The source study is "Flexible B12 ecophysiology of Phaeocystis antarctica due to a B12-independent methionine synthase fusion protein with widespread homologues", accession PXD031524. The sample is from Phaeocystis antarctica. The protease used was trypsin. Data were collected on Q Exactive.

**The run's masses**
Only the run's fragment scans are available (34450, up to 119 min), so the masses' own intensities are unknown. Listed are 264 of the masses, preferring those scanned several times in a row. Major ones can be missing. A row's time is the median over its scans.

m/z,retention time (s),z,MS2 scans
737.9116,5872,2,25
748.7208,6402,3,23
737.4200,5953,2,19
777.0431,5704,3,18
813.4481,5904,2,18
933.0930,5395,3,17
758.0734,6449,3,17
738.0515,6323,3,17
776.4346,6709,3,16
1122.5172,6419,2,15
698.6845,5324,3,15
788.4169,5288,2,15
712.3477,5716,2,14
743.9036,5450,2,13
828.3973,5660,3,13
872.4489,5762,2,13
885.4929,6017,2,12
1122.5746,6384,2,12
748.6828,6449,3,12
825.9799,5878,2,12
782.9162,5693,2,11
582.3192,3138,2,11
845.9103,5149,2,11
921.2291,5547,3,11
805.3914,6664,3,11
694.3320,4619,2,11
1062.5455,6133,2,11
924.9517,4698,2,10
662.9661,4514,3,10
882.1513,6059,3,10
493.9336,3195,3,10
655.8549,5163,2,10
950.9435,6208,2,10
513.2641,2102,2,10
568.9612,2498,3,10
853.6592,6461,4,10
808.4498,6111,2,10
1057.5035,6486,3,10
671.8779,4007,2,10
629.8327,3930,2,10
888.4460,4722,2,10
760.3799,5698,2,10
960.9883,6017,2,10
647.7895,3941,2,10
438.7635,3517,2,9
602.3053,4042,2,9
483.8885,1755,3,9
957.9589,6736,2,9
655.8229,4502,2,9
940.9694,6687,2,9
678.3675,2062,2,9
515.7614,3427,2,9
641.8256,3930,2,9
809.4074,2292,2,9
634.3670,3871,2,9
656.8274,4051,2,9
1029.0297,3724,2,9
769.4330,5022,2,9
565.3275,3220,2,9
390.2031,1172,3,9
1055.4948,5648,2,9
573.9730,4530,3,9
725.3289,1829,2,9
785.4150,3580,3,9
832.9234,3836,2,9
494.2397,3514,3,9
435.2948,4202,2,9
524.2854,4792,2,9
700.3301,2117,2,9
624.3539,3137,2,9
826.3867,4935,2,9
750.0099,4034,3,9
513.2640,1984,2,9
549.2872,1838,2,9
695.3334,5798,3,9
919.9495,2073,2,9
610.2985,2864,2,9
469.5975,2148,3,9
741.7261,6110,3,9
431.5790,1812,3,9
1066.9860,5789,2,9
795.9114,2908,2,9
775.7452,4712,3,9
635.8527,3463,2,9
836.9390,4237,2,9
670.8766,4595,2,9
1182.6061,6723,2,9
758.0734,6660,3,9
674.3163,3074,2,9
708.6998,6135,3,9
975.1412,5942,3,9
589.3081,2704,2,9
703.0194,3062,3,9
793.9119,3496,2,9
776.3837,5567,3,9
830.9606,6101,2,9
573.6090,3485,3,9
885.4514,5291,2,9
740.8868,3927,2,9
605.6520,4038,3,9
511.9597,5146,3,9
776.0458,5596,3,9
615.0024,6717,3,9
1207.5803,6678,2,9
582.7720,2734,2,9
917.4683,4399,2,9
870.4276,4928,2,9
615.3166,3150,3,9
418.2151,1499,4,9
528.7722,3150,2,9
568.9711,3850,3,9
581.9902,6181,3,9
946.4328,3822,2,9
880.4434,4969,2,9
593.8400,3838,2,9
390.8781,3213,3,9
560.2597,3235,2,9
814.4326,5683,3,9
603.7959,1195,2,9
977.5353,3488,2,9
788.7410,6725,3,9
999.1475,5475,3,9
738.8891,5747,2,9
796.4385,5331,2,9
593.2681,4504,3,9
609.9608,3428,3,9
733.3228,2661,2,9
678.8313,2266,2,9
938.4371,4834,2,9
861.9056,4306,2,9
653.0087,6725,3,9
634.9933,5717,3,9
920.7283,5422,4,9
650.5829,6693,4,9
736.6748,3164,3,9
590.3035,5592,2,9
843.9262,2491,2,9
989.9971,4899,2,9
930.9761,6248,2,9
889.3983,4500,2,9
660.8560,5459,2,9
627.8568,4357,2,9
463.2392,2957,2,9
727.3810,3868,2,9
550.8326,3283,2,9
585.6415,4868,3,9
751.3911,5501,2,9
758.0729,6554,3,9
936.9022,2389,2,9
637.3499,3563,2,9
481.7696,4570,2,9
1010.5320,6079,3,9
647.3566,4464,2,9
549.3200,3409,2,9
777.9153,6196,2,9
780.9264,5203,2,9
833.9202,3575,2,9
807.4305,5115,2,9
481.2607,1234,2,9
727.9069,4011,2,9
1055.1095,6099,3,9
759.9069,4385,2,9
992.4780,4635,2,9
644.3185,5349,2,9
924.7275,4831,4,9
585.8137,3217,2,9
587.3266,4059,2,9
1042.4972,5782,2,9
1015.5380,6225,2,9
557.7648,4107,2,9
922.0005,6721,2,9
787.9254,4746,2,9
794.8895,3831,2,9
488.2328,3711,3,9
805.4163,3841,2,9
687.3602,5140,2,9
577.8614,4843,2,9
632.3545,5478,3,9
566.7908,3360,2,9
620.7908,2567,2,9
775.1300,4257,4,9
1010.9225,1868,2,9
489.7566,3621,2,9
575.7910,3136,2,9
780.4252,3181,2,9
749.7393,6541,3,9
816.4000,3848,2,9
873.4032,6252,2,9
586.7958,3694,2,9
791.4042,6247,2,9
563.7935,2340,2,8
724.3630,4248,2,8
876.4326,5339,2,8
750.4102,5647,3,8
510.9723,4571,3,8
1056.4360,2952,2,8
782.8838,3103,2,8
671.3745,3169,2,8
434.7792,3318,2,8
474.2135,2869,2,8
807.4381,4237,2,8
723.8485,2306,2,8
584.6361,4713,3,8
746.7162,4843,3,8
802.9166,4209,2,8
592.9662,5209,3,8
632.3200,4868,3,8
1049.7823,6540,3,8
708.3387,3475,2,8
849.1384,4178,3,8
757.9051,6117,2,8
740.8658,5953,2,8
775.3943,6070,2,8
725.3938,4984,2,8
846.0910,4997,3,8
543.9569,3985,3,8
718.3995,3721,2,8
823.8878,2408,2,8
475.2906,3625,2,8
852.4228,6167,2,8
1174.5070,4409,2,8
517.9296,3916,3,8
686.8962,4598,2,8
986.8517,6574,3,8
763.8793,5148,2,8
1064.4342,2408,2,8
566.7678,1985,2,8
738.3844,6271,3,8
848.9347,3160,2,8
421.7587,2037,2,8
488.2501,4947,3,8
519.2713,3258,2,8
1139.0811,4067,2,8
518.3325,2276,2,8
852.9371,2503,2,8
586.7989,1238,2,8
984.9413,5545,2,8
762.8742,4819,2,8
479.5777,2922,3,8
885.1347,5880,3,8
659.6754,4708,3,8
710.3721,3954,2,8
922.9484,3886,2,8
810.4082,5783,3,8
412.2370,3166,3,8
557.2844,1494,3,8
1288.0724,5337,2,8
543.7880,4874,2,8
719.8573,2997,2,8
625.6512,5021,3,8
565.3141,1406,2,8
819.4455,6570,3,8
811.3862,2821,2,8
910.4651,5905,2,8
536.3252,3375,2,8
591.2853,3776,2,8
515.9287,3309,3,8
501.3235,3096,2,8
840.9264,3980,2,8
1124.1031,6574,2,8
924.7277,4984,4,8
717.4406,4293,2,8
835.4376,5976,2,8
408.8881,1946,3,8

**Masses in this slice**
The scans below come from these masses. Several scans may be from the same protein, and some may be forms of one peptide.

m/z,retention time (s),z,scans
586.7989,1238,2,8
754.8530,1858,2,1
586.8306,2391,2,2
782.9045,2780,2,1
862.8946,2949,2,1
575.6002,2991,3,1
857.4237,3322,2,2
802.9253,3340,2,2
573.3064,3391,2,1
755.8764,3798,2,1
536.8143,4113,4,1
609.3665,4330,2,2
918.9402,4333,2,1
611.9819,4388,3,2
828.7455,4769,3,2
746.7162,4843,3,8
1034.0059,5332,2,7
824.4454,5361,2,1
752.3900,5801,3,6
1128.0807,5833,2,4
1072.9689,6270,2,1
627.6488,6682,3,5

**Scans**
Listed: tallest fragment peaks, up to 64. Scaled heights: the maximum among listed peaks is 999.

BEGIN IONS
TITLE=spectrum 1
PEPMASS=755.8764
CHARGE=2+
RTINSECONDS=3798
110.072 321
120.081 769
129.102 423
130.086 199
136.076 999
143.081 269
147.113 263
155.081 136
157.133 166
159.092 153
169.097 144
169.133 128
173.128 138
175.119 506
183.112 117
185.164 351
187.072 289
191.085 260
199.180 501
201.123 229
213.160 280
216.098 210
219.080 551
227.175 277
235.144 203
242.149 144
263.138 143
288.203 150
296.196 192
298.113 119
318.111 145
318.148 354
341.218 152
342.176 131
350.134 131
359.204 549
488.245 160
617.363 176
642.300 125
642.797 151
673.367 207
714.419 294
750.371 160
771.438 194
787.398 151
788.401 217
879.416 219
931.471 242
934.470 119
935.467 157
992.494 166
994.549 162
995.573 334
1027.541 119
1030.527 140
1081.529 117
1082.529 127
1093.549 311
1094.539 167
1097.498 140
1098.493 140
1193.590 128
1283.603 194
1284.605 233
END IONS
Ranked matches: {"SMVYVC[+57.0215]GPPPLYK": "almost certain"}
Source protein: cytochrome-b5 reductase (PANT1444_LOCUS10123, A0A7S0EMP4)
Fragment matches: 147.113 -> y1 | 617.363 -> y5 | 714.419 -> y6 | 771.438 -> y7 | 931.471 -> y8 | 1030.527 -> y9 | 1193.590 -> y10 | 219.080 -> b2 | 318.148 -> b3 | 129.102 -> y1-18 | 130.086 -> y1-17 | 191.085 -> a2 | 136.076 -> immonium Y

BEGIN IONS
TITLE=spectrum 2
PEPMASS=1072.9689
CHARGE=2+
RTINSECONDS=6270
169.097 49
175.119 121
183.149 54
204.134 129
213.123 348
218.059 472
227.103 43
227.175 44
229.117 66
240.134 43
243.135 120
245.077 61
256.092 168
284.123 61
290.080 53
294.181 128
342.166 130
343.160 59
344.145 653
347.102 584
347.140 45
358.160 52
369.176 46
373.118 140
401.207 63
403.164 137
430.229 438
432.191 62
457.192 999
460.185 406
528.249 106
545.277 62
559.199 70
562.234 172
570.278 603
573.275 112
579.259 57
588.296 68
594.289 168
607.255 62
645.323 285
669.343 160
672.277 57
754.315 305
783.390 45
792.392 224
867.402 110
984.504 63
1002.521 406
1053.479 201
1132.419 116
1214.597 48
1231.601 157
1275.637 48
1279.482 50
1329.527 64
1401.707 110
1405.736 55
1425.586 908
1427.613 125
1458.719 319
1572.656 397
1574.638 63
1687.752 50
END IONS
Ranked matches: {"GC[+57.0215]ELIFPC[+57.0215]DWLC[+57.0215]GQDFK": "almost certain"}
Source protein: Phosphoglycerate kinase (PANT1444_LOCUS7627, A0A7S0HHM6)
Fragment matches: 294.181 -> y2 | 594.289 -> y5 | 754.315 -> y6 | 867.402 -> y7 | 1053.479 -> y8 | 1425.586 -> y11 | 1572.656 -> y12 | 218.059 -> b2 | 347.102 -> b3 | 460.185 -> b4 | 573.275 -> b5 | 432.191 -> a4 | 545.277 -> a5 | 373.118 -> int PC[+57.0215]D | 403.164 -> int C[+57.0215]EL | 559.199 -> int PC[+57.0215]DW | 672.277 -> int PC[+57.0215]DWL

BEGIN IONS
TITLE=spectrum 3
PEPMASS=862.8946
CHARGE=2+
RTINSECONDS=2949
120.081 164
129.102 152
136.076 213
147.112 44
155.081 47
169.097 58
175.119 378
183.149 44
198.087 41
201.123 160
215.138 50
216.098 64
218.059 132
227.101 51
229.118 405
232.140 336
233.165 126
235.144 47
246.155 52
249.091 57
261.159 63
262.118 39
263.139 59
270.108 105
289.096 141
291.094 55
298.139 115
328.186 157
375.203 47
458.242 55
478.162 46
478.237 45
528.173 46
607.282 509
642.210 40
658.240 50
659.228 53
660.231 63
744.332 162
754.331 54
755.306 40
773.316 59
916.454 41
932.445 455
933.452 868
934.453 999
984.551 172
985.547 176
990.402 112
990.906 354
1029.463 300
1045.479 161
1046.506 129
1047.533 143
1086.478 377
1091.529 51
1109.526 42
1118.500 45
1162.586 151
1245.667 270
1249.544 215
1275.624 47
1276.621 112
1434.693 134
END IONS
Ranked matches: {"IFNTYGPGMHPYDGR": "almost certain"}
Source protein: NAD-dependent epimerase/dehydratase domain-containing protein (PANT1444_LOCUS9660, A0A7S0EJQ0)
Fragment matches: 175.119 -> y1 | 232.140 -> y2 | 607.282 -> y5 | 1029.463 -> y9 | 1086.478 -> y10 | 1249.544 -> y11 | 261.159 -> b2 | 375.203 -> b3 | 1118.500 -> b10 | 458.242 -> b4-18 | 233.165 -> a2 | 120.081 -> immonium F | 136.076 -> immonium Y

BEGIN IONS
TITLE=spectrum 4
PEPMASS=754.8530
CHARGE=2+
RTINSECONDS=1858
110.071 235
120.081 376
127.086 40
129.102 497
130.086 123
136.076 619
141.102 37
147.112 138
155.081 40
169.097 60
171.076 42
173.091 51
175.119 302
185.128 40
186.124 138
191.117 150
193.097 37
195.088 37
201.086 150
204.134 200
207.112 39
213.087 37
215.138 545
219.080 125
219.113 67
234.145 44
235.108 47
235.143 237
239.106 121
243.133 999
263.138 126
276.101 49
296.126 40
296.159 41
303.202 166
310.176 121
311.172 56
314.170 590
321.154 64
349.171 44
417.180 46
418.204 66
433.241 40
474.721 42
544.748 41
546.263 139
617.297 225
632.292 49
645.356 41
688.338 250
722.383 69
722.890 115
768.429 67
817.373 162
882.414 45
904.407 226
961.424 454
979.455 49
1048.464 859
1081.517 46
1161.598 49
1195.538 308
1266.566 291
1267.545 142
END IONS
Ranked matches: {"LEAFSGSEAAQNER": "almost certain"}
Source protein: Uncharacterized protein (PANT1444_LOCUS19509, A0A7S0I1X1)
Fragment matches: 175.119 -> y1 | 418.204 -> y3 | 546.263 -> y4 | 617.297 -> y5 | 688.338 -> y6 | 817.373 -> y7 | 904.407 -> y8 | 961.424 -> y9 | 1048.464 -> y10 | 1195.538 -> y11 | 1266.566 -> y12 | 243.133 -> b2 | 314.170 -> b3 | 296.159 -> b3-18 | 215.138 -> a2 | 173.091 -> int EA-28 | 191.117 -> int AF-28 | 201.086 -> int EA | 207.112 -> int FS-28 | 219.113 -> int AF | 235.108 -> int FS | 120.081 -> immonium F

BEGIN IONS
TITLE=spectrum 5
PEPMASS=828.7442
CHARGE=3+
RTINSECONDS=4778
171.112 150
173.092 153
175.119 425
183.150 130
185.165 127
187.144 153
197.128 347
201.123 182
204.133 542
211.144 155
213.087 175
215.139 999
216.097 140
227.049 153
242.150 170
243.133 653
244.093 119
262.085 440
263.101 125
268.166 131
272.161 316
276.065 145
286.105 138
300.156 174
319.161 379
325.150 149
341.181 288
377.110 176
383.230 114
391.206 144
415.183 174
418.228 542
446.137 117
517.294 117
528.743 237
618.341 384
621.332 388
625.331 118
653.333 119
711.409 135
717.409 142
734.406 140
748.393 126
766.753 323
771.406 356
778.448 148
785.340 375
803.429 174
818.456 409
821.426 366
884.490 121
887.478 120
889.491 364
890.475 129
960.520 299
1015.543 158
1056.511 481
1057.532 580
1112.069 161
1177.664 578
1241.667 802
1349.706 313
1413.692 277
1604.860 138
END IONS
Ranked matches: {"TC[+57.0215]DSTTLTPDKFDLATVTVVDGK": "almost certain"}
Source protein: Proteasome endopeptidase complex (PANT1444_LOCUS6693, A0A7S0EDV3)
Fragment matches: 204.133 -> y2 | 319.161 -> y3 | 418.228 -> y4 | 517.294 -> y5 | 618.341 -> y6 | 717.409 -> y7 | 818.456 -> y8 | 889.491 -> y9 | 1604.860 -> y15 | 960.520 -> y18^2 | 1112.069 -> y21^2 | 262.085 -> b2 | 377.110 -> b3 | 446.137 -> b4-18 | 272.161 -> int ATV | 300.156 -> int DLA | 341.181 -> int PDK

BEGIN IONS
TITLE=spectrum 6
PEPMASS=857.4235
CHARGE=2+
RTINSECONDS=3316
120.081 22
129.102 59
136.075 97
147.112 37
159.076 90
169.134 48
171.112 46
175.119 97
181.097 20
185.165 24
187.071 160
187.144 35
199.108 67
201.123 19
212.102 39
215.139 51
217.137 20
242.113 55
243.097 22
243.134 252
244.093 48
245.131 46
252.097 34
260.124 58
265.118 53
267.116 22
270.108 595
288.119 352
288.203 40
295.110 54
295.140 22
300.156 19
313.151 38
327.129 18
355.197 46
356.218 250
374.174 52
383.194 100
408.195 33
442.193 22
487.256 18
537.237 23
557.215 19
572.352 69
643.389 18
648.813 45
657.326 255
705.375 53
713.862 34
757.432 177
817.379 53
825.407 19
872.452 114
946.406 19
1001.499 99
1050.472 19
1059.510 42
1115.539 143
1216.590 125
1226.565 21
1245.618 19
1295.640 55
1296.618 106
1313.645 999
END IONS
Ranked matches: none found

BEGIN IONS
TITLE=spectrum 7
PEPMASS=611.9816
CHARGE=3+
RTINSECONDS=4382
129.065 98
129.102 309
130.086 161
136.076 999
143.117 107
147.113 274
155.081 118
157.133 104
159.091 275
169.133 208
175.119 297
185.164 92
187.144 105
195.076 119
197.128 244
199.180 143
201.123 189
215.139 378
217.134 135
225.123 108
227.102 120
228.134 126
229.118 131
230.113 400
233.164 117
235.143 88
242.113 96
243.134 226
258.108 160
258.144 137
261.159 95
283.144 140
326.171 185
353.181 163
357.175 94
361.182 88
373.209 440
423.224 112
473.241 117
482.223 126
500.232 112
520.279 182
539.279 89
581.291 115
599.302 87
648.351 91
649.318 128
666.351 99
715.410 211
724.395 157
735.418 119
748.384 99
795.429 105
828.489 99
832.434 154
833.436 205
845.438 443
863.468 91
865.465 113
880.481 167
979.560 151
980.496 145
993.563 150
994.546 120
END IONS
Ranked matches: {"ELQEVVQYPVEFPEK": "almost certain"}
Source protein: AAA+ ATPase domain-containing protein (PANT1444_LOCUS8165, A0A7S0EFU5)
Fragment matches: 147.113 -> y1 | 373.209 -> y3 | 520.279 -> y4 | 649.318 -> y5 | 748.384 -> y6 | 845.438 -> y7 | 423.224 -> y7^2 | 243.134 -> b2 | 500.232 -> b4 | 599.302 -> b5 | 129.102 -> y1-18 | 130.086 -> y1-17 | 258.144 -> y2-18 | 225.123 -> b2-18 | 353.181 -> b3-18 | 482.223 -> b4-18 | 581.291 -> b5-18 | 215.139 -> a2 | 326.171 -> int PVE | 357.175 -> int QEV | 473.241 -> int PVEF | 136.076 -> immonium Y

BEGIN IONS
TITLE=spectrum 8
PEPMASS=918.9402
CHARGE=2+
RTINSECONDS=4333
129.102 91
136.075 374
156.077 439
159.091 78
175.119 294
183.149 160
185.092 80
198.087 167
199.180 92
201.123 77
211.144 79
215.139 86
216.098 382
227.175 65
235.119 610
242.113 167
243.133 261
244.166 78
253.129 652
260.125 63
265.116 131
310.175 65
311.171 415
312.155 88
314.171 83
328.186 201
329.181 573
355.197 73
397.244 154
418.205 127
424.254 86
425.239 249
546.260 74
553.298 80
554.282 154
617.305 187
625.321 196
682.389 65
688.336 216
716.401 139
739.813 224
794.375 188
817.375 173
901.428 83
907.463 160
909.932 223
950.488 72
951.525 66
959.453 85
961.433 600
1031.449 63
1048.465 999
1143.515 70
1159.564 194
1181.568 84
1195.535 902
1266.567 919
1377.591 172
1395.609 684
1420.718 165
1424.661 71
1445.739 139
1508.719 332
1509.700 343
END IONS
Against scan 4, the neutral mass is about 328.17 Da heavier. Shared peaks include that scan's y4, y5, y6, y7, y9, y10, y11 and y12.
Ranked matches: {"QSLLEAFSGSEAAQNER": "almost certain"}
Source protein: Uncharacterized protein (PANT1444_LOCUS19509, A0A7S0I1X1)
Fragment matches: 175.119 -> y1 | 418.205 -> y3 | 546.260 -> y4 | 617.305 -> y5 | 688.336 -> y6 | 817.375 -> y7 | 961.433 -> y9 | 1048.465 -> y10 | 1195.535 -> y11 | 1266.567 -> y12 | 1395.609 -> y13 | 1508.719 -> y14 | 216.098 -> b2 | 329.181 -> b3 | 1031.449 -> y10-17 | 1377.591 -> y13-18 | 198.087 -> b2-18 | 311.171 -> b3-18 | 312.155 -> b3-17 | 424.254 -> b4-18 | 425.239 -> b4-17 | 553.298 -> b5-18 | 554.282 -> b5-17 | 625.321 -> b6-17 | 909.932 -> precursor-18^2 | 199.180 -> int LL-28 | 201.123 -> int SL | 215.139 -> int LE-28 | 227.175 -> int LL | 243.133 -> int LE | 314.171 -> int LEA

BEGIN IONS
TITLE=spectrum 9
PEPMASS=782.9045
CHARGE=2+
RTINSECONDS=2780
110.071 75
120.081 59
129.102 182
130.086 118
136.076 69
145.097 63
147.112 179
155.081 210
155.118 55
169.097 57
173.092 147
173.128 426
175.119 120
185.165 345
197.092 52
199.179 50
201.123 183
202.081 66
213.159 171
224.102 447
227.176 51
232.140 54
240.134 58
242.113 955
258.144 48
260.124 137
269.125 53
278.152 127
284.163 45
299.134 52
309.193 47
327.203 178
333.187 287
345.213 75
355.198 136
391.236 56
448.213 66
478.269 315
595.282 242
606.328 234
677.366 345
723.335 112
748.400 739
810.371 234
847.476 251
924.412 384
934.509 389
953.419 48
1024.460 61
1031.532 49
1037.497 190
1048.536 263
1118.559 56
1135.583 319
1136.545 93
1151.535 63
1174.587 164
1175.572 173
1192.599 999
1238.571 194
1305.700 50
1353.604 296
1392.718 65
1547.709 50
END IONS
Ranked matches: {"ATSIGSNSVAAQSLMK": "almost certain"}
Source protein: Proteasome endopeptidase complex (PANT1444_LOCUS6693, A0A7S0EDV3)
Fragment matches: 147.112 -> y1 | 278.152 -> y2 | 391.236 -> y3 | 478.269 -> y4 | 606.328 -> y5 | 677.366 -> y6 | 748.400 -> y7 | 847.476 -> y8 | 934.509 -> y9 | 1048.536 -> y10 | 1135.583 -> y11 | 1192.599 -> y12 | 1305.700 -> y13 | 1392.718 -> y14 | 173.092 -> b2 | 260.124 -> b3 | 1174.587 -> b13 | 129.102 -> y1-18 | 130.086 -> y1-17 | 1031.532 -> y10-17 | 1118.559 -> y11-17 | 1175.572 -> y12-17 | 155.081 -> b2-18 | 242.113 -> b3-18 | 355.198 -> b4-18 | 145.097 -> a2 | 173.128 -> int SI-28 | 201.123 -> int SI | 202.081 -> int SN | 240.134 -> int SIG-18 | 258.144 -> int SIG

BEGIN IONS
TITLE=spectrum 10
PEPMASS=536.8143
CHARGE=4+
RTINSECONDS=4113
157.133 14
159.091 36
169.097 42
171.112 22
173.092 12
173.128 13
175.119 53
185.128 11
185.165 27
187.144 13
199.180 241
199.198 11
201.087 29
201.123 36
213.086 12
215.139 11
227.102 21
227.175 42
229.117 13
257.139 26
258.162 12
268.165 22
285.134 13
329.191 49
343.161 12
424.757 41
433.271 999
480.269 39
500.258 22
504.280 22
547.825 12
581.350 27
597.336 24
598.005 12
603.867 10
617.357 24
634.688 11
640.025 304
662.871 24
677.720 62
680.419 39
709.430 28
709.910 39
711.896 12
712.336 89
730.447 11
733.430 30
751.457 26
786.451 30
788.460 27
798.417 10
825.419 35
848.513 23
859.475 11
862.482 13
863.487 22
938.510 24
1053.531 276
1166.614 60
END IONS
Ranked matches: {"IIGATNRPDIIDPAVLRPGR": "highly likely"}
Source protein: AAA+ ATPase domain-containing protein (PANT1444_LOCUS8165, A0A7S0EFU5)
Fragment matches: 175.119 -> y1 | 329.191 -> y3 | 433.271 -> y8^2 | 603.867 -> y11^2 | 709.910 -> y13^2 | 597.336 -> y16^3 | 640.025 -> y18^3 | 480.269 -> y18^4 | 677.720 -> y19^3 | 227.175 -> b2 | 938.510 -> b9 | 581.350 -> y5-17 | 680.419 -> y6-17 | 751.457 -> y7-17 | 848.513 -> y8-17 | 424.757 -> y8-17^2 | 199.180 -> a2 | 169.097 -> int PA | 171.112 -> int IG | 173.092 -> int AT | 201.123 -> int DI-28 | 213.086 -> int PD | 229.117 -> int DI | 268.165 -> int PAV

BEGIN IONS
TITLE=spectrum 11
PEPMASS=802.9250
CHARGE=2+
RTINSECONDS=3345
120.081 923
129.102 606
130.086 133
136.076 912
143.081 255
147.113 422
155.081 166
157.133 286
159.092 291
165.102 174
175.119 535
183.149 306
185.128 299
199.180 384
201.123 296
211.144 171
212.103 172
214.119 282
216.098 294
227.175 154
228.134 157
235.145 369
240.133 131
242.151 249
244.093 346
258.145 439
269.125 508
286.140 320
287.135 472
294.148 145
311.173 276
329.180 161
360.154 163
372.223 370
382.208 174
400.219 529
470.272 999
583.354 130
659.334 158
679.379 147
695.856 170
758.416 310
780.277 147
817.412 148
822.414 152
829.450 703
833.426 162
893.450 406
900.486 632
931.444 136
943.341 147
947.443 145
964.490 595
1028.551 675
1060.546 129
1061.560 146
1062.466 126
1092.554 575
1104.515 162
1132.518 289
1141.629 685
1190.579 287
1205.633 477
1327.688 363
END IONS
Ranked matches: {"AASGILQAATLM[+15.9949]QASR": "almost certain"}
Source protein: Uncharacterized protein (PANT1444_LOCUS19509, A0A7S0I1X1)
Fragment matches: 175.119 -> y1 | 822.414 -> y7 | 893.450 -> y8 | 964.490 -> y9 | 1092.554 -> y10 | 1205.633 -> y11 | 143.081 -> b2 | 287.135 -> b4 | 400.219 -> b5 | 758.416 -> y7-64 | 829.450 -> y8-64 | 900.486 -> y9-64 | 1028.551 -> y10-64 | 1141.629 -> y11-64 | 212.103 -> b3-18 | 269.125 -> b4-18 | 382.208 -> b5-18 | 372.223 -> a5 | 216.098 -> int ASG | 240.133 -> int SGI-18 | 258.145 -> int SGI | 329.180 -> int ASGI

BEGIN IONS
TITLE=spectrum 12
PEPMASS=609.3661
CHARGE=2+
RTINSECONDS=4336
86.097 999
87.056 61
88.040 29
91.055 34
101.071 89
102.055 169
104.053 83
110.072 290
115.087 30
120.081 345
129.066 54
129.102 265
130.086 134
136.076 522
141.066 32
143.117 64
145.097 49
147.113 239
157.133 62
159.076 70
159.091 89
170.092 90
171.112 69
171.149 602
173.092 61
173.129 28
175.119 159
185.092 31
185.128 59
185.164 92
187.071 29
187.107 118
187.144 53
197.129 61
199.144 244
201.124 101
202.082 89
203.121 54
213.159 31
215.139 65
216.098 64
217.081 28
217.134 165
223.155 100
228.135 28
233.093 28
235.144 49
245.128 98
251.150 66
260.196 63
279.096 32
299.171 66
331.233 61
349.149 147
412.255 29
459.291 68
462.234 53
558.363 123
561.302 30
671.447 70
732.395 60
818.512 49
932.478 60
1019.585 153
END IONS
Ranked matches: {"VVSNFIVQAIK": "almost certain"}
Source protein: NAD-dependent epimerase/dehydratase domain-containing protein (PANT1444_LOCUS9660, A0A7S0EJQ0)
Fragment matches: 147.113 -> y1 | 260.196 -> y2 | 331.233 -> y3 | 459.291 -> y4 | 558.363 -> y5 | 671.447 -> y6 | 818.512 -> y7 | 1019.585 -> y9 | 199.144 -> b2 | 129.102 -> y1-18 | 130.086 -> y1-17 | 171.149 -> a2 | 157.133 -> int AI-28 | 185.128 -> int AI | 185.164 -> int IV-28 | 187.107 -> int VS | 202.082 -> int SN | 213.159 -> int IV | 228.135 -> int VQ | 299.171 -> int VQA | 349.149 -> int SNF | 412.255 -> int IVQA | 462.234 -> int SNFI | 86.097 -> immonium L/I | 87.056 -> immonium N | 101.071 -> immonium Q | 120.081 -> immonium F

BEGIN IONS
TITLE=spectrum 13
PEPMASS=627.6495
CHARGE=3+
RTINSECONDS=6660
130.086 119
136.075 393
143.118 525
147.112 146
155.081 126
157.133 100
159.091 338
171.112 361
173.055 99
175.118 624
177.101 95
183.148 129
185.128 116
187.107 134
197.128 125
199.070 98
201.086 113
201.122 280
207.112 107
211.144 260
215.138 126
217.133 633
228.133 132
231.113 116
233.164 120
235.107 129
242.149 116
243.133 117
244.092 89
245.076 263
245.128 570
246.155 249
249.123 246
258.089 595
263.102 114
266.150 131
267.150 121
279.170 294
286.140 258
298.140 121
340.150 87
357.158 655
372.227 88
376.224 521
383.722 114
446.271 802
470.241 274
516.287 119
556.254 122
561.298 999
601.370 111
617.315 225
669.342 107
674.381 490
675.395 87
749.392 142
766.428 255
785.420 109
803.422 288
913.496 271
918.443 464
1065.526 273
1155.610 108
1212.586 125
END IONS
Ranked matches: {"GAAPC[+57.0215]VLFFDELDSIAR": "highly likely"}
Source protein: AAA+ ATPase domain-containing protein (PANT1444_LOCUS8165, A0A7S0EFU5)
Fragment matches: 175.118 -> y1 | 246.155 -> y2 | 446.271 -> y4 | 561.298 -> y5 | 674.381 -> y6 | 803.422 -> y7 | 918.443 -> y8 | 1065.526 -> y9 | 1212.586 -> y10 | 556.254 -> b6 | 669.342 -> b7 | 785.420 -> y7-18 | 357.158 -> int PC[+57.0215]V | 470.241 -> int PC[+57.0215]VL

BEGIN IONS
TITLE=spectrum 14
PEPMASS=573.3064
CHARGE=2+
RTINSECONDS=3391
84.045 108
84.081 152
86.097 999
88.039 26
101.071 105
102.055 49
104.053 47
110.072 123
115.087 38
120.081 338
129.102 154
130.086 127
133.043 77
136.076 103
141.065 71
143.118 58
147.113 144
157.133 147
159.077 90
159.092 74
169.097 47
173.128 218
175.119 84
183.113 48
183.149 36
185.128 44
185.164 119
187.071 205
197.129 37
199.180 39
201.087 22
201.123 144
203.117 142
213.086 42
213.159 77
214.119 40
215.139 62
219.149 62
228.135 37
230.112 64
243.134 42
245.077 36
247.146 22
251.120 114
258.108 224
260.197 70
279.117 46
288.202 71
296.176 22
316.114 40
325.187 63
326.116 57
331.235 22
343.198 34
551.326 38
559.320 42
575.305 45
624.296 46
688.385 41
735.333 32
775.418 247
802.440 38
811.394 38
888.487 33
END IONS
Ranked matches: {"ADAISLDEALK": "almost certain"}
Source protein: Proteasome endopeptidase complex (PANT1444_LOCUS6693, A0A7S0EDV3)
Fragment matches: 147.113 -> y1 | 260.197 -> y2 | 331.235 -> y3 | 575.305 -> y5 | 688.385 -> y6 | 775.418 -> y7 | 187.071 -> b2 | 258.108 -> b3 | 129.102 -> y1-18 | 130.086 -> y1-17 | 159.077 -> a2 | 230.112 -> a3 | 316.114 -> int DEA | 84.045 -> immonium E-18 | 84.081 -> immonium K-17 | 86.097 -> immonium L/I | 88.039 -> immonium D | 102.055 -> immonium E

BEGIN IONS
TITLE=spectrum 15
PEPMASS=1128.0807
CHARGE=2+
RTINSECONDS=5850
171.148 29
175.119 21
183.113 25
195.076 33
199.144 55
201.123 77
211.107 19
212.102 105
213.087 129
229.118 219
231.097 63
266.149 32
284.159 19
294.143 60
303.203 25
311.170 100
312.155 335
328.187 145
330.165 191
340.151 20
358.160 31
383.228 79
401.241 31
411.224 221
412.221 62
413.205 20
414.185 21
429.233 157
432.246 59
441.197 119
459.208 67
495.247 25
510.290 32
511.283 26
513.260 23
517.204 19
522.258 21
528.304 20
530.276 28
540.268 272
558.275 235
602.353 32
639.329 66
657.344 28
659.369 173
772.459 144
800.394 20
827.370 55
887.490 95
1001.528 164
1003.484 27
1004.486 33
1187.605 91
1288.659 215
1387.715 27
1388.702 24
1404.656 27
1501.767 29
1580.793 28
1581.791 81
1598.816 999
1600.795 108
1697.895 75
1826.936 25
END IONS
Ranked matches: {"ETVVEVPNVTWNDIGGLEGVK": "almost certain"}
Source protein: AAA+ ATPase domain-containing protein (PANT1444_LOCUS8165, A0A7S0EFU5)
Fragment matches: 303.203 -> y3 | 432.246 -> y4 | 602.353 -> y6 | 659.369 -> y7 | 772.459 -> y8 | 887.490 -> y9 | 1001.528 -> y10 | 1187.605 -> y11 | 1288.659 -> y12 | 1387.715 -> y13 | 1501.767 -> y14 | 1598.816 -> y15 | 1697.895 -> y16 | 1826.936 -> y17 | 231.097 -> b2 | 330.165 -> b3 | 429.233 -> b4 | 558.275 -> b5 | 657.344 -> b6 | 528.304 -> y5-17 | 1580.793 -> y15-18 | 1581.791 -> y15-17 | 213.087 -> b2-18 | 312.155 -> b3-18 | 411.224 -> b4-18 | 540.268 -> b5-18 | 639.329 -> b6-18 | 401.241 -> a4 | 171.148 -> int VV-28 | 183.113 -> int TV-18 | 199.144 -> int VV | 201.123 -> int TV | 211.107 -> int VE-18 | 212.102 -> int PN | 229.118 -> int VE | 311.170 -> int VPN | 328.187 -> int VVE | 412.221 -> int PNVT | 517.204 -> int TWND

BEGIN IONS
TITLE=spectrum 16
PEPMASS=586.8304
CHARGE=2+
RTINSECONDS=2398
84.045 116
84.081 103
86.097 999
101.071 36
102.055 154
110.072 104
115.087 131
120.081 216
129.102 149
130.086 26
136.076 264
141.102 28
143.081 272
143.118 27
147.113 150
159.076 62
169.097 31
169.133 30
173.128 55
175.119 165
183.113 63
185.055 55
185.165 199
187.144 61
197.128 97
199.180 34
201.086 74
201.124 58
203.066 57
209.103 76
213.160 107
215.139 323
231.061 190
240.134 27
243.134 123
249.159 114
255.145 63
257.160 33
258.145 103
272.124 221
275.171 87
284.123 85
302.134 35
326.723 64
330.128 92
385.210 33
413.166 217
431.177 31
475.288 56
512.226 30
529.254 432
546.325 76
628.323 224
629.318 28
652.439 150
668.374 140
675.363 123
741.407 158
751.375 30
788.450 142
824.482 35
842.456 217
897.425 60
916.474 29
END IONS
Ranked matches: {"AAEILEATVQK": "almost certain"}
Source protein: Uncharacterized protein (PANT1444_LOCUS19509, A0A7S0I1X1)
Fragment matches: 147.113 -> y1 | 275.171 -> y2 | 475.288 -> y4 | 546.325 -> y5 | 675.363 -> y6 | 788.450 -> y7 | 143.081 -> b2 | 272.124 -> b3 | 385.210 -> b4 | 129.102 -> y1-18 | 130.086 -> y1-17 | 257.160 -> y2-18 | 258.145 -> y2-17 | 115.087 -> a2 | 284.123 -> int EAT-18 | 302.134 -> int EAT | 84.045 -> immonium E-18 | 84.081 -> immonium K-17 | 86.097 -> immonium L/I | 101.071 -> immonium Q | 102.055 -> immonium E

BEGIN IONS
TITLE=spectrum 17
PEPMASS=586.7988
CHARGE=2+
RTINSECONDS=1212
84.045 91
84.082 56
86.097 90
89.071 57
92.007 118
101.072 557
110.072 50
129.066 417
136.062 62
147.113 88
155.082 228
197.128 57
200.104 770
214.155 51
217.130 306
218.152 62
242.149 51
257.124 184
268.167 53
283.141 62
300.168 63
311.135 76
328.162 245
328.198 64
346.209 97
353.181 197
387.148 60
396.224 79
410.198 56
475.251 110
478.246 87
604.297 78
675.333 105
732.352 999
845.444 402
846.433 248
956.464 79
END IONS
Ranked matches: {"AGAQLGAEEQAK": "almost certain"}
Source protein: Uncharacterized protein (PANT1444_LOCUS19509, A0A7S0I1X1)
Fragment matches: 147.113 -> y1 | 218.152 -> y2 | 346.209 -> y3 | 475.251 -> y4 | 604.297 -> y5 | 675.333 -> y6 | 732.352 -> y7 | 845.444 -> y8 | 129.066 -> b2 | 200.104 -> b3 | 328.162 -> b4 | 328.198 -> y3-18 | 956.464 -> y9-17 | 478.246 -> y9-18^2 | 311.135 -> b4-17 | 101.072 -> a2 | 300.168 -> a4 | 214.155 -> int QL-28 | 242.149 -> int QL | 257.124 -> int GAQ | 84.045 -> immonium E-18 | 84.082 -> immonium K-17 | 86.097 -> immonium L/I

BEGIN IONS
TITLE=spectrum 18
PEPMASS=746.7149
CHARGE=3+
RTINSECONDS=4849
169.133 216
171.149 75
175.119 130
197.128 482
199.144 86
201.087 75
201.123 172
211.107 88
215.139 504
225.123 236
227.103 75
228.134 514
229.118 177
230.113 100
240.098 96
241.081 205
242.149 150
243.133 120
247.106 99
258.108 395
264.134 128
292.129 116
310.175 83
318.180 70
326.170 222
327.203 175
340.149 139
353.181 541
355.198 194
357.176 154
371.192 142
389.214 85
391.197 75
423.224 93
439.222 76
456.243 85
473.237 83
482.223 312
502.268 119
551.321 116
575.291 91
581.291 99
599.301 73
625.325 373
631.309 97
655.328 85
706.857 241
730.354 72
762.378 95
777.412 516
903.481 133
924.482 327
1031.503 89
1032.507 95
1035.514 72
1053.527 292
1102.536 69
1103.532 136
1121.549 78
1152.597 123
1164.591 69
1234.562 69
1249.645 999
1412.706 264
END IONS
Compared with scan 7, this peptide measures about 404.20 Da heavier. Recurring here: scan 7's b2 and b5. Moved by the same mass: that scan's y1 to 551.321 (y4 here), y3 to 777.412 (y6 here), y4 to 924.482 (y7 here), y5 to 1053.527 (y8 here), y6 to 1152.597 (y9 here).
Ranked matches: {"ELQEVVQYPVEFPEKFEK": "almost certain"}
Source protein: AAA+ ATPase domain-containing protein (PANT1444_LOCUS8165, A0A7S0EFU5)
Fragment matches: 423.224 -> y3 | 551.321 -> y4 | 777.412 -> y6 | 389.214 -> y6^2 | 924.482 -> y7 | 1053.527 -> y8 | 1152.597 -> y9 | 1249.645 -> y10 | 625.325 -> y10^2 | 1412.706 -> y11 | 706.857 -> y11^2 | 243.133 -> b2 | 371.192 -> b3 | 599.301 -> b5 | 1035.514 -> y8-18 | 762.378 -> y12-17^2 | 225.123 -> b2-18 | 353.181 -> b3-18 | 482.223 -> b4-18 | 581.291 -> b5-18 | 215.139 -> a2 | 169.133 -> int PV-28 | 171.149 -> int VV-28 | 197.128 -> int PV | 199.144 -> int VV | 201.123 -> int EV-28 | 211.107 -> int EV-18 | 227.103 -> int PE | 228.134 -> int VQ | 229.118 -> int EV | 230.113 -> int QE-28 | 240.098 -> int QE-18 | 242.149 -> int LQ | 258.108 -> int QE | 264.134 -> int QY-28 | 292.129 -> int QY | 326.170 -> int PVE | 327.203 -> int VVQ | 355.198 -> int PEK | 357.176 -> int QEV | 391.197 -> int VQY | 456.243 -> int QEVV | 473.237 -> int PVEF | 502.268 -> int FPEK | 631.309 -> int PEKFE

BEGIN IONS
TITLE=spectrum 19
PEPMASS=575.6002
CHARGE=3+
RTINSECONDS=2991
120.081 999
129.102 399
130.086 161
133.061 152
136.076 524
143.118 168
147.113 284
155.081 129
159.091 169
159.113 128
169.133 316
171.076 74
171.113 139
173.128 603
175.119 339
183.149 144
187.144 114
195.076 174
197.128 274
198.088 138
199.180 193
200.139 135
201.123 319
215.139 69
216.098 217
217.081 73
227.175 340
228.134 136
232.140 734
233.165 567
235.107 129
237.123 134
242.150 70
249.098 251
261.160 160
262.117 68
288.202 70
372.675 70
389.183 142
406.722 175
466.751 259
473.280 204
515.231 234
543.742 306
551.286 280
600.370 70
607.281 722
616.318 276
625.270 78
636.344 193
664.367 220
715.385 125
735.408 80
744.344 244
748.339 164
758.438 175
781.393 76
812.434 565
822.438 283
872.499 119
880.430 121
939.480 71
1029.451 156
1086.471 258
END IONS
Same neutral mass as scan 3, in a different charge state. The peaks in common include scan 3's b2, y1, y2, y5, y9 and y10.
Ranked matches: {"IFNTYGPGMHPYDGR": "almost certain"}
Source protein: NAD-dependent epimerase/dehydratase domain-containing protein (PANT1444_LOCUS9660, A0A7S0EJQ0)
Fragment matches: 175.119 -> y1 | 232.140 -> y2 | 607.281 -> y5 | 744.344 -> y6 | 372.675 -> y6^2 | 1029.451 -> y9 | 515.231 -> y9^2 | 1086.471 -> y10 | 543.742 -> y10^2 | 625.270 -> y11^2 | 261.160 -> b2 | 233.165 -> a2 | 120.081 -> immonium F | 136.076 -> immonium Y

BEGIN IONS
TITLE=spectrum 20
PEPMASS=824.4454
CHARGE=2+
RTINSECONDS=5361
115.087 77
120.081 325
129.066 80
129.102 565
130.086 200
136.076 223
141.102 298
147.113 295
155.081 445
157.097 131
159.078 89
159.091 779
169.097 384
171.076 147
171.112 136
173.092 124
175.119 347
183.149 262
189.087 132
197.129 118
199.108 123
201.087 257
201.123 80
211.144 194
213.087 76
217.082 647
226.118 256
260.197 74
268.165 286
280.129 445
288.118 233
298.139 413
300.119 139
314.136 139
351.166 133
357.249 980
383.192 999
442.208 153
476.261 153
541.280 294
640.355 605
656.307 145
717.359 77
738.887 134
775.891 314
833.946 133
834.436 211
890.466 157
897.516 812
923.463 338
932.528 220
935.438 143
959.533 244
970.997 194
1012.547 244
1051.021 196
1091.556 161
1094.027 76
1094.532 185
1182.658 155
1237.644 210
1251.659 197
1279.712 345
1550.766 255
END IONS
Ranked matches: {"EAPAPGLDPSAWVPLK": "almost certain"}
Source protein: cytochrome-b5 reductase (PANT1444_LOCUS10123, A0A7S0EMP4)
Fragment matches: 147.113 -> y1 | 260.197 -> y2 | 357.249 -> y3 | 897.516 -> y8 | 1012.547 -> y9 | 1182.658 -> y11 | 1279.712 -> y12 | 640.355 -> y12^2 | 201.087 -> b2 | 298.139 -> b3 | 935.438 -> b10 | 129.102 -> y1-18 | 130.086 -> y1-17 | 280.129 -> b3-18 | 351.166 -> b4-18 | 173.092 -> a2 | 226.118 -> int APG | 268.165 -> int PGL | 300.119 -> int DPS | 383.192 -> int PGLD | 442.208 -> int PSAW | 541.280 -> int PSAWV | 159.091 -> immonium W

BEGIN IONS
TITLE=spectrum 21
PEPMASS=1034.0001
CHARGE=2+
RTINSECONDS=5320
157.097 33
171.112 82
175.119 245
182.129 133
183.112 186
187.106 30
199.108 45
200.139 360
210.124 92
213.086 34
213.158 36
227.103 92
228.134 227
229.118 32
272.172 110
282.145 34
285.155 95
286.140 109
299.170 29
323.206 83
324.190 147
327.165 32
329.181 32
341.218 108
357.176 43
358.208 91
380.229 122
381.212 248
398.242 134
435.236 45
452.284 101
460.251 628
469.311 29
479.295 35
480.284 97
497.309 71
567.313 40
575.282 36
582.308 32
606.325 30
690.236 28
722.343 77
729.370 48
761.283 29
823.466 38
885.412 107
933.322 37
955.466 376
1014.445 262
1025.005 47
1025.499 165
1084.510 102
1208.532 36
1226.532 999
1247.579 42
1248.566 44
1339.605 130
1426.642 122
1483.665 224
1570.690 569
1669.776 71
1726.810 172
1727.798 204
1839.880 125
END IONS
Ranked matches: {"QVLGVSGSIPDEYFDGLDR": "highly likely"}
Source protein: Uncharacterized protein (PANT1444_LOCUS19509, A0A7S0I1X1)
Fragment matches: 175.119 -> y1 | 460.251 -> y4 | 575.282 -> y5 | 722.343 -> y6 | 885.412 -> y7 | 1014.445 -> y8 | 1226.532 -> y10 | 1339.605 -> y11 | 1426.642 -> y12 | 1483.665 -> y13 | 1570.690 -> y14 | 1669.776 -> y15 | 1726.810 -> y16 | 1839.880 -> y17 | 228.134 -> b2 | 341.218 -> b3 | 398.242 -> b4 | 497.309 -> b5 | 1208.532 -> y10-18 | 210.124 -> b2-18 | 323.206 -> b3-18 | 324.190 -> b3-17 | 380.229 -> b4-18 | 381.212 -> b4-17 | 479.295 -> b5-18 | 480.284 -> b5-17 | 567.313 -> b6-17 | 823.466 -> b9-18 | 200.139 -> a2 | 469.311 -> a5 | 1025.005 -> precursor-18^2 | 1025.499 -> precursor-17^2 | 157.097 -> int GV | 171.112 -> int LG | 187.106 -> int VS | 213.086 -> int PD | 213.158 -> int VL | 229.118 -> int LD | 286.140 -> int DGL

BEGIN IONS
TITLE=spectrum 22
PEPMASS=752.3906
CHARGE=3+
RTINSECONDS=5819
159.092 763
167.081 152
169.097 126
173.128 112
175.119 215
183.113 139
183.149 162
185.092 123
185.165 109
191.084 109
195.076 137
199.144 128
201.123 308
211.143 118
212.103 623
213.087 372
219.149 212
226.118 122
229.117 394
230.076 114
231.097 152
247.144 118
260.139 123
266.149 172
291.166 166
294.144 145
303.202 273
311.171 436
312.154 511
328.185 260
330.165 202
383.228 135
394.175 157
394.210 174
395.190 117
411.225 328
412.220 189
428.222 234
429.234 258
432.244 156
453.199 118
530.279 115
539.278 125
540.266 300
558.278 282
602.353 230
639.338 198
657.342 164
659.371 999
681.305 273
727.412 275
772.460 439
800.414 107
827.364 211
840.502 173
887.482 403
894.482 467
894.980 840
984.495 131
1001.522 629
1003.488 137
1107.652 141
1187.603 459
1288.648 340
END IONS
The same neutral mass as scan 15, in a different charge state. The peaks in common include that scan's y4, y6, y7, y8, y9, y10, y11 and y12.
Ranked matches: {"ETVVEVPNVTWNDIGGLEGVK": "almost certain"}
Source protein: AAA+ ATPase domain-containing protein (PANT1444_LOCUS8165, A0A7S0EFU5)
Fragment matches: 303.202 -> y3 | 432.244 -> y4 | 602.353 -> y6 | 659.371 -> y7 | 772.460 -> y8 | 887.482 -> y9 | 1001.522 -> y10 | 1187.603 -> y11 | 1288.648 -> y12 | 231.097 -> b2 | 330.165 -> b3 | 429.234 -> b4 | 558.278 -> b5 | 657.342 -> b6 | 984.495 -> y10-17 | 213.087 -> b2-18 | 312.154 -> b3-18 | 411.225 -> b4-18 | 540.266 -> b5-18 | 639.338 -> b6-18 | 530.279 -> a5 | 173.128 -> int TV-28 | 183.113 -> int TV-18 | 199.144 -> int VV | 201.123 -> int TV | 212.103 -> int PN | 229.117 -> int VE | 230.076 -> int ND | 311.171 -> int VPN | 328.185 -> int VVE | 412.220 -> int PNVT | 159.092 -> immonium W

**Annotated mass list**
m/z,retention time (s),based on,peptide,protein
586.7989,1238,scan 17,AGAQLGAEEQAK,Uncharacterized protein (A0A7S0I1X1)
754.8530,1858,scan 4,LEAFSGSEAAQNER,Uncharacterized protein (A0A7S0I1X1)
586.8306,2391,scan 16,AAEILEATVQK,Uncharacterized protein (A0A7S0I1X1)
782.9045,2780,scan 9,ATSIGSNSVAAQSLMK,Proteasome endopeptidase complex (A0A7S0EDV3)
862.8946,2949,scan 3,IFNTYGPGMHPYDGR,NAD-dependent epimerase/dehydratase domain-containing protein (A0A7S0EJQ0)
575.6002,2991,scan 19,IFNTYGPGMHPYDGR,NAD-dependent epimerase/dehydratase domain-containing protein (A0A7S0EJQ0)
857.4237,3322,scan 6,no label,-
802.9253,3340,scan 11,AASGILQAATLM[+15.9949]QASR,Uncharacterized protein (A0A7S0I1X1)
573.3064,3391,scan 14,ADAISLDEALK,Proteasome endopeptidase complex (A0A7S0EDV3)
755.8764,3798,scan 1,SMVYVC[+57.0215]GPPPLYK,cytochrome-b5 reductase (A0A7S0EMP4)
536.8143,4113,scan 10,IIGATNRPDIIDPAVLRPGR,AAA+ ATPase domain-containing protein (A0A7S0EFU5)
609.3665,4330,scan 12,VVSNFIVQAIK,NAD-dependent epimerase/dehydratase domain-containing protein (A0A7S0EJQ0)
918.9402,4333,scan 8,QSLLEAFSGSEAAQNER,Uncharacterized protein (A0A7S0I1X1)
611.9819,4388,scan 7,ELQEVVQYPVEFPEK,AAA+ ATPase domain-containing protein (A0A7S0EFU5)
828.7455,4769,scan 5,TC[+57.0215]DSTTLTPDKFDLATVTVVDGK,Proteasome endopeptidase complex (A0A7S0EDV3)
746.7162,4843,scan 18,ELQEVVQYPVEFPEKFEK,AAA+ ATPase domain-containing protein (A0A7S0EFU5)
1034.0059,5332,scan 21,QVLGVSGSIPDEYFDGLDR,Uncharacterized protein (A0A7S0I1X1)
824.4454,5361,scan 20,EAPAPGLDPSAWVPLK,cytochrome-b5 reductase (A0A7S0EMP4)
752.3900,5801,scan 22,ETVVEVPNVTWNDIGGLEGVK,AAA+ ATPase domain-containing protein (A0A7S0EFU5)
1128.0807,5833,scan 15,ETVVEVPNVTWNDIGGLEGVK,AAA+ ATPase domain-containing protein (A0A7S0EFU5)
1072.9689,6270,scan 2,GC[+57.0215]ELIFPC[+57.0215]DWLC[+57.0215]GQDFK,Phosphoglycerate kinase (A0A7S0HHM6)
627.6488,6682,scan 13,GAAPC[+57.0215]VLFFDELDSIAR,AAA+ ATPase domain-containing protein (A0A7S0EFU5)

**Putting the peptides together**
- Scans 1 and 20: 2 peptides of cytochrome-b5 reductase (PANT1444_LOCUS10123, A0A7S0EMP4). These scans cover residues 48-63 and 269-281 of its 316 residues.
- Scans 3, 12 and 19: 2 peptides of NAD-dependent epimerase/dehydratase domain-containing protein (PANT1444_LOCUS9660, A0A7S0EJQ0). These scans cover residues 192-217 of its 359 residues.
- Scans 4, 8, 11, 16, 17 and 21: 6 peptides of Uncharacterized protein (PANT1444_LOCUS19509, A0A7S0I1X1). These scans cover residues 5-16, 95-113, 212-228, 389-399 and 401-416 of its 462 residues.
- Scans 5, 9 and 14: 3 peptides of Proteasome endopeptidase complex (PANT1444_LOCUS6693, A0A7S0EDV3). These scans cover residues 11-26, 31-41 and 50-72 of its 99 residues.
- Scans 7, 10, 13, 15, 18 and 22: 5 peptides of AAA+ ATPase domain-containing protein (PANT1444_LOCUS8165, A0A7S0EFU5). These scans cover residues 106-126, 128-145, 208-224 and 259-278 of its 281 residues.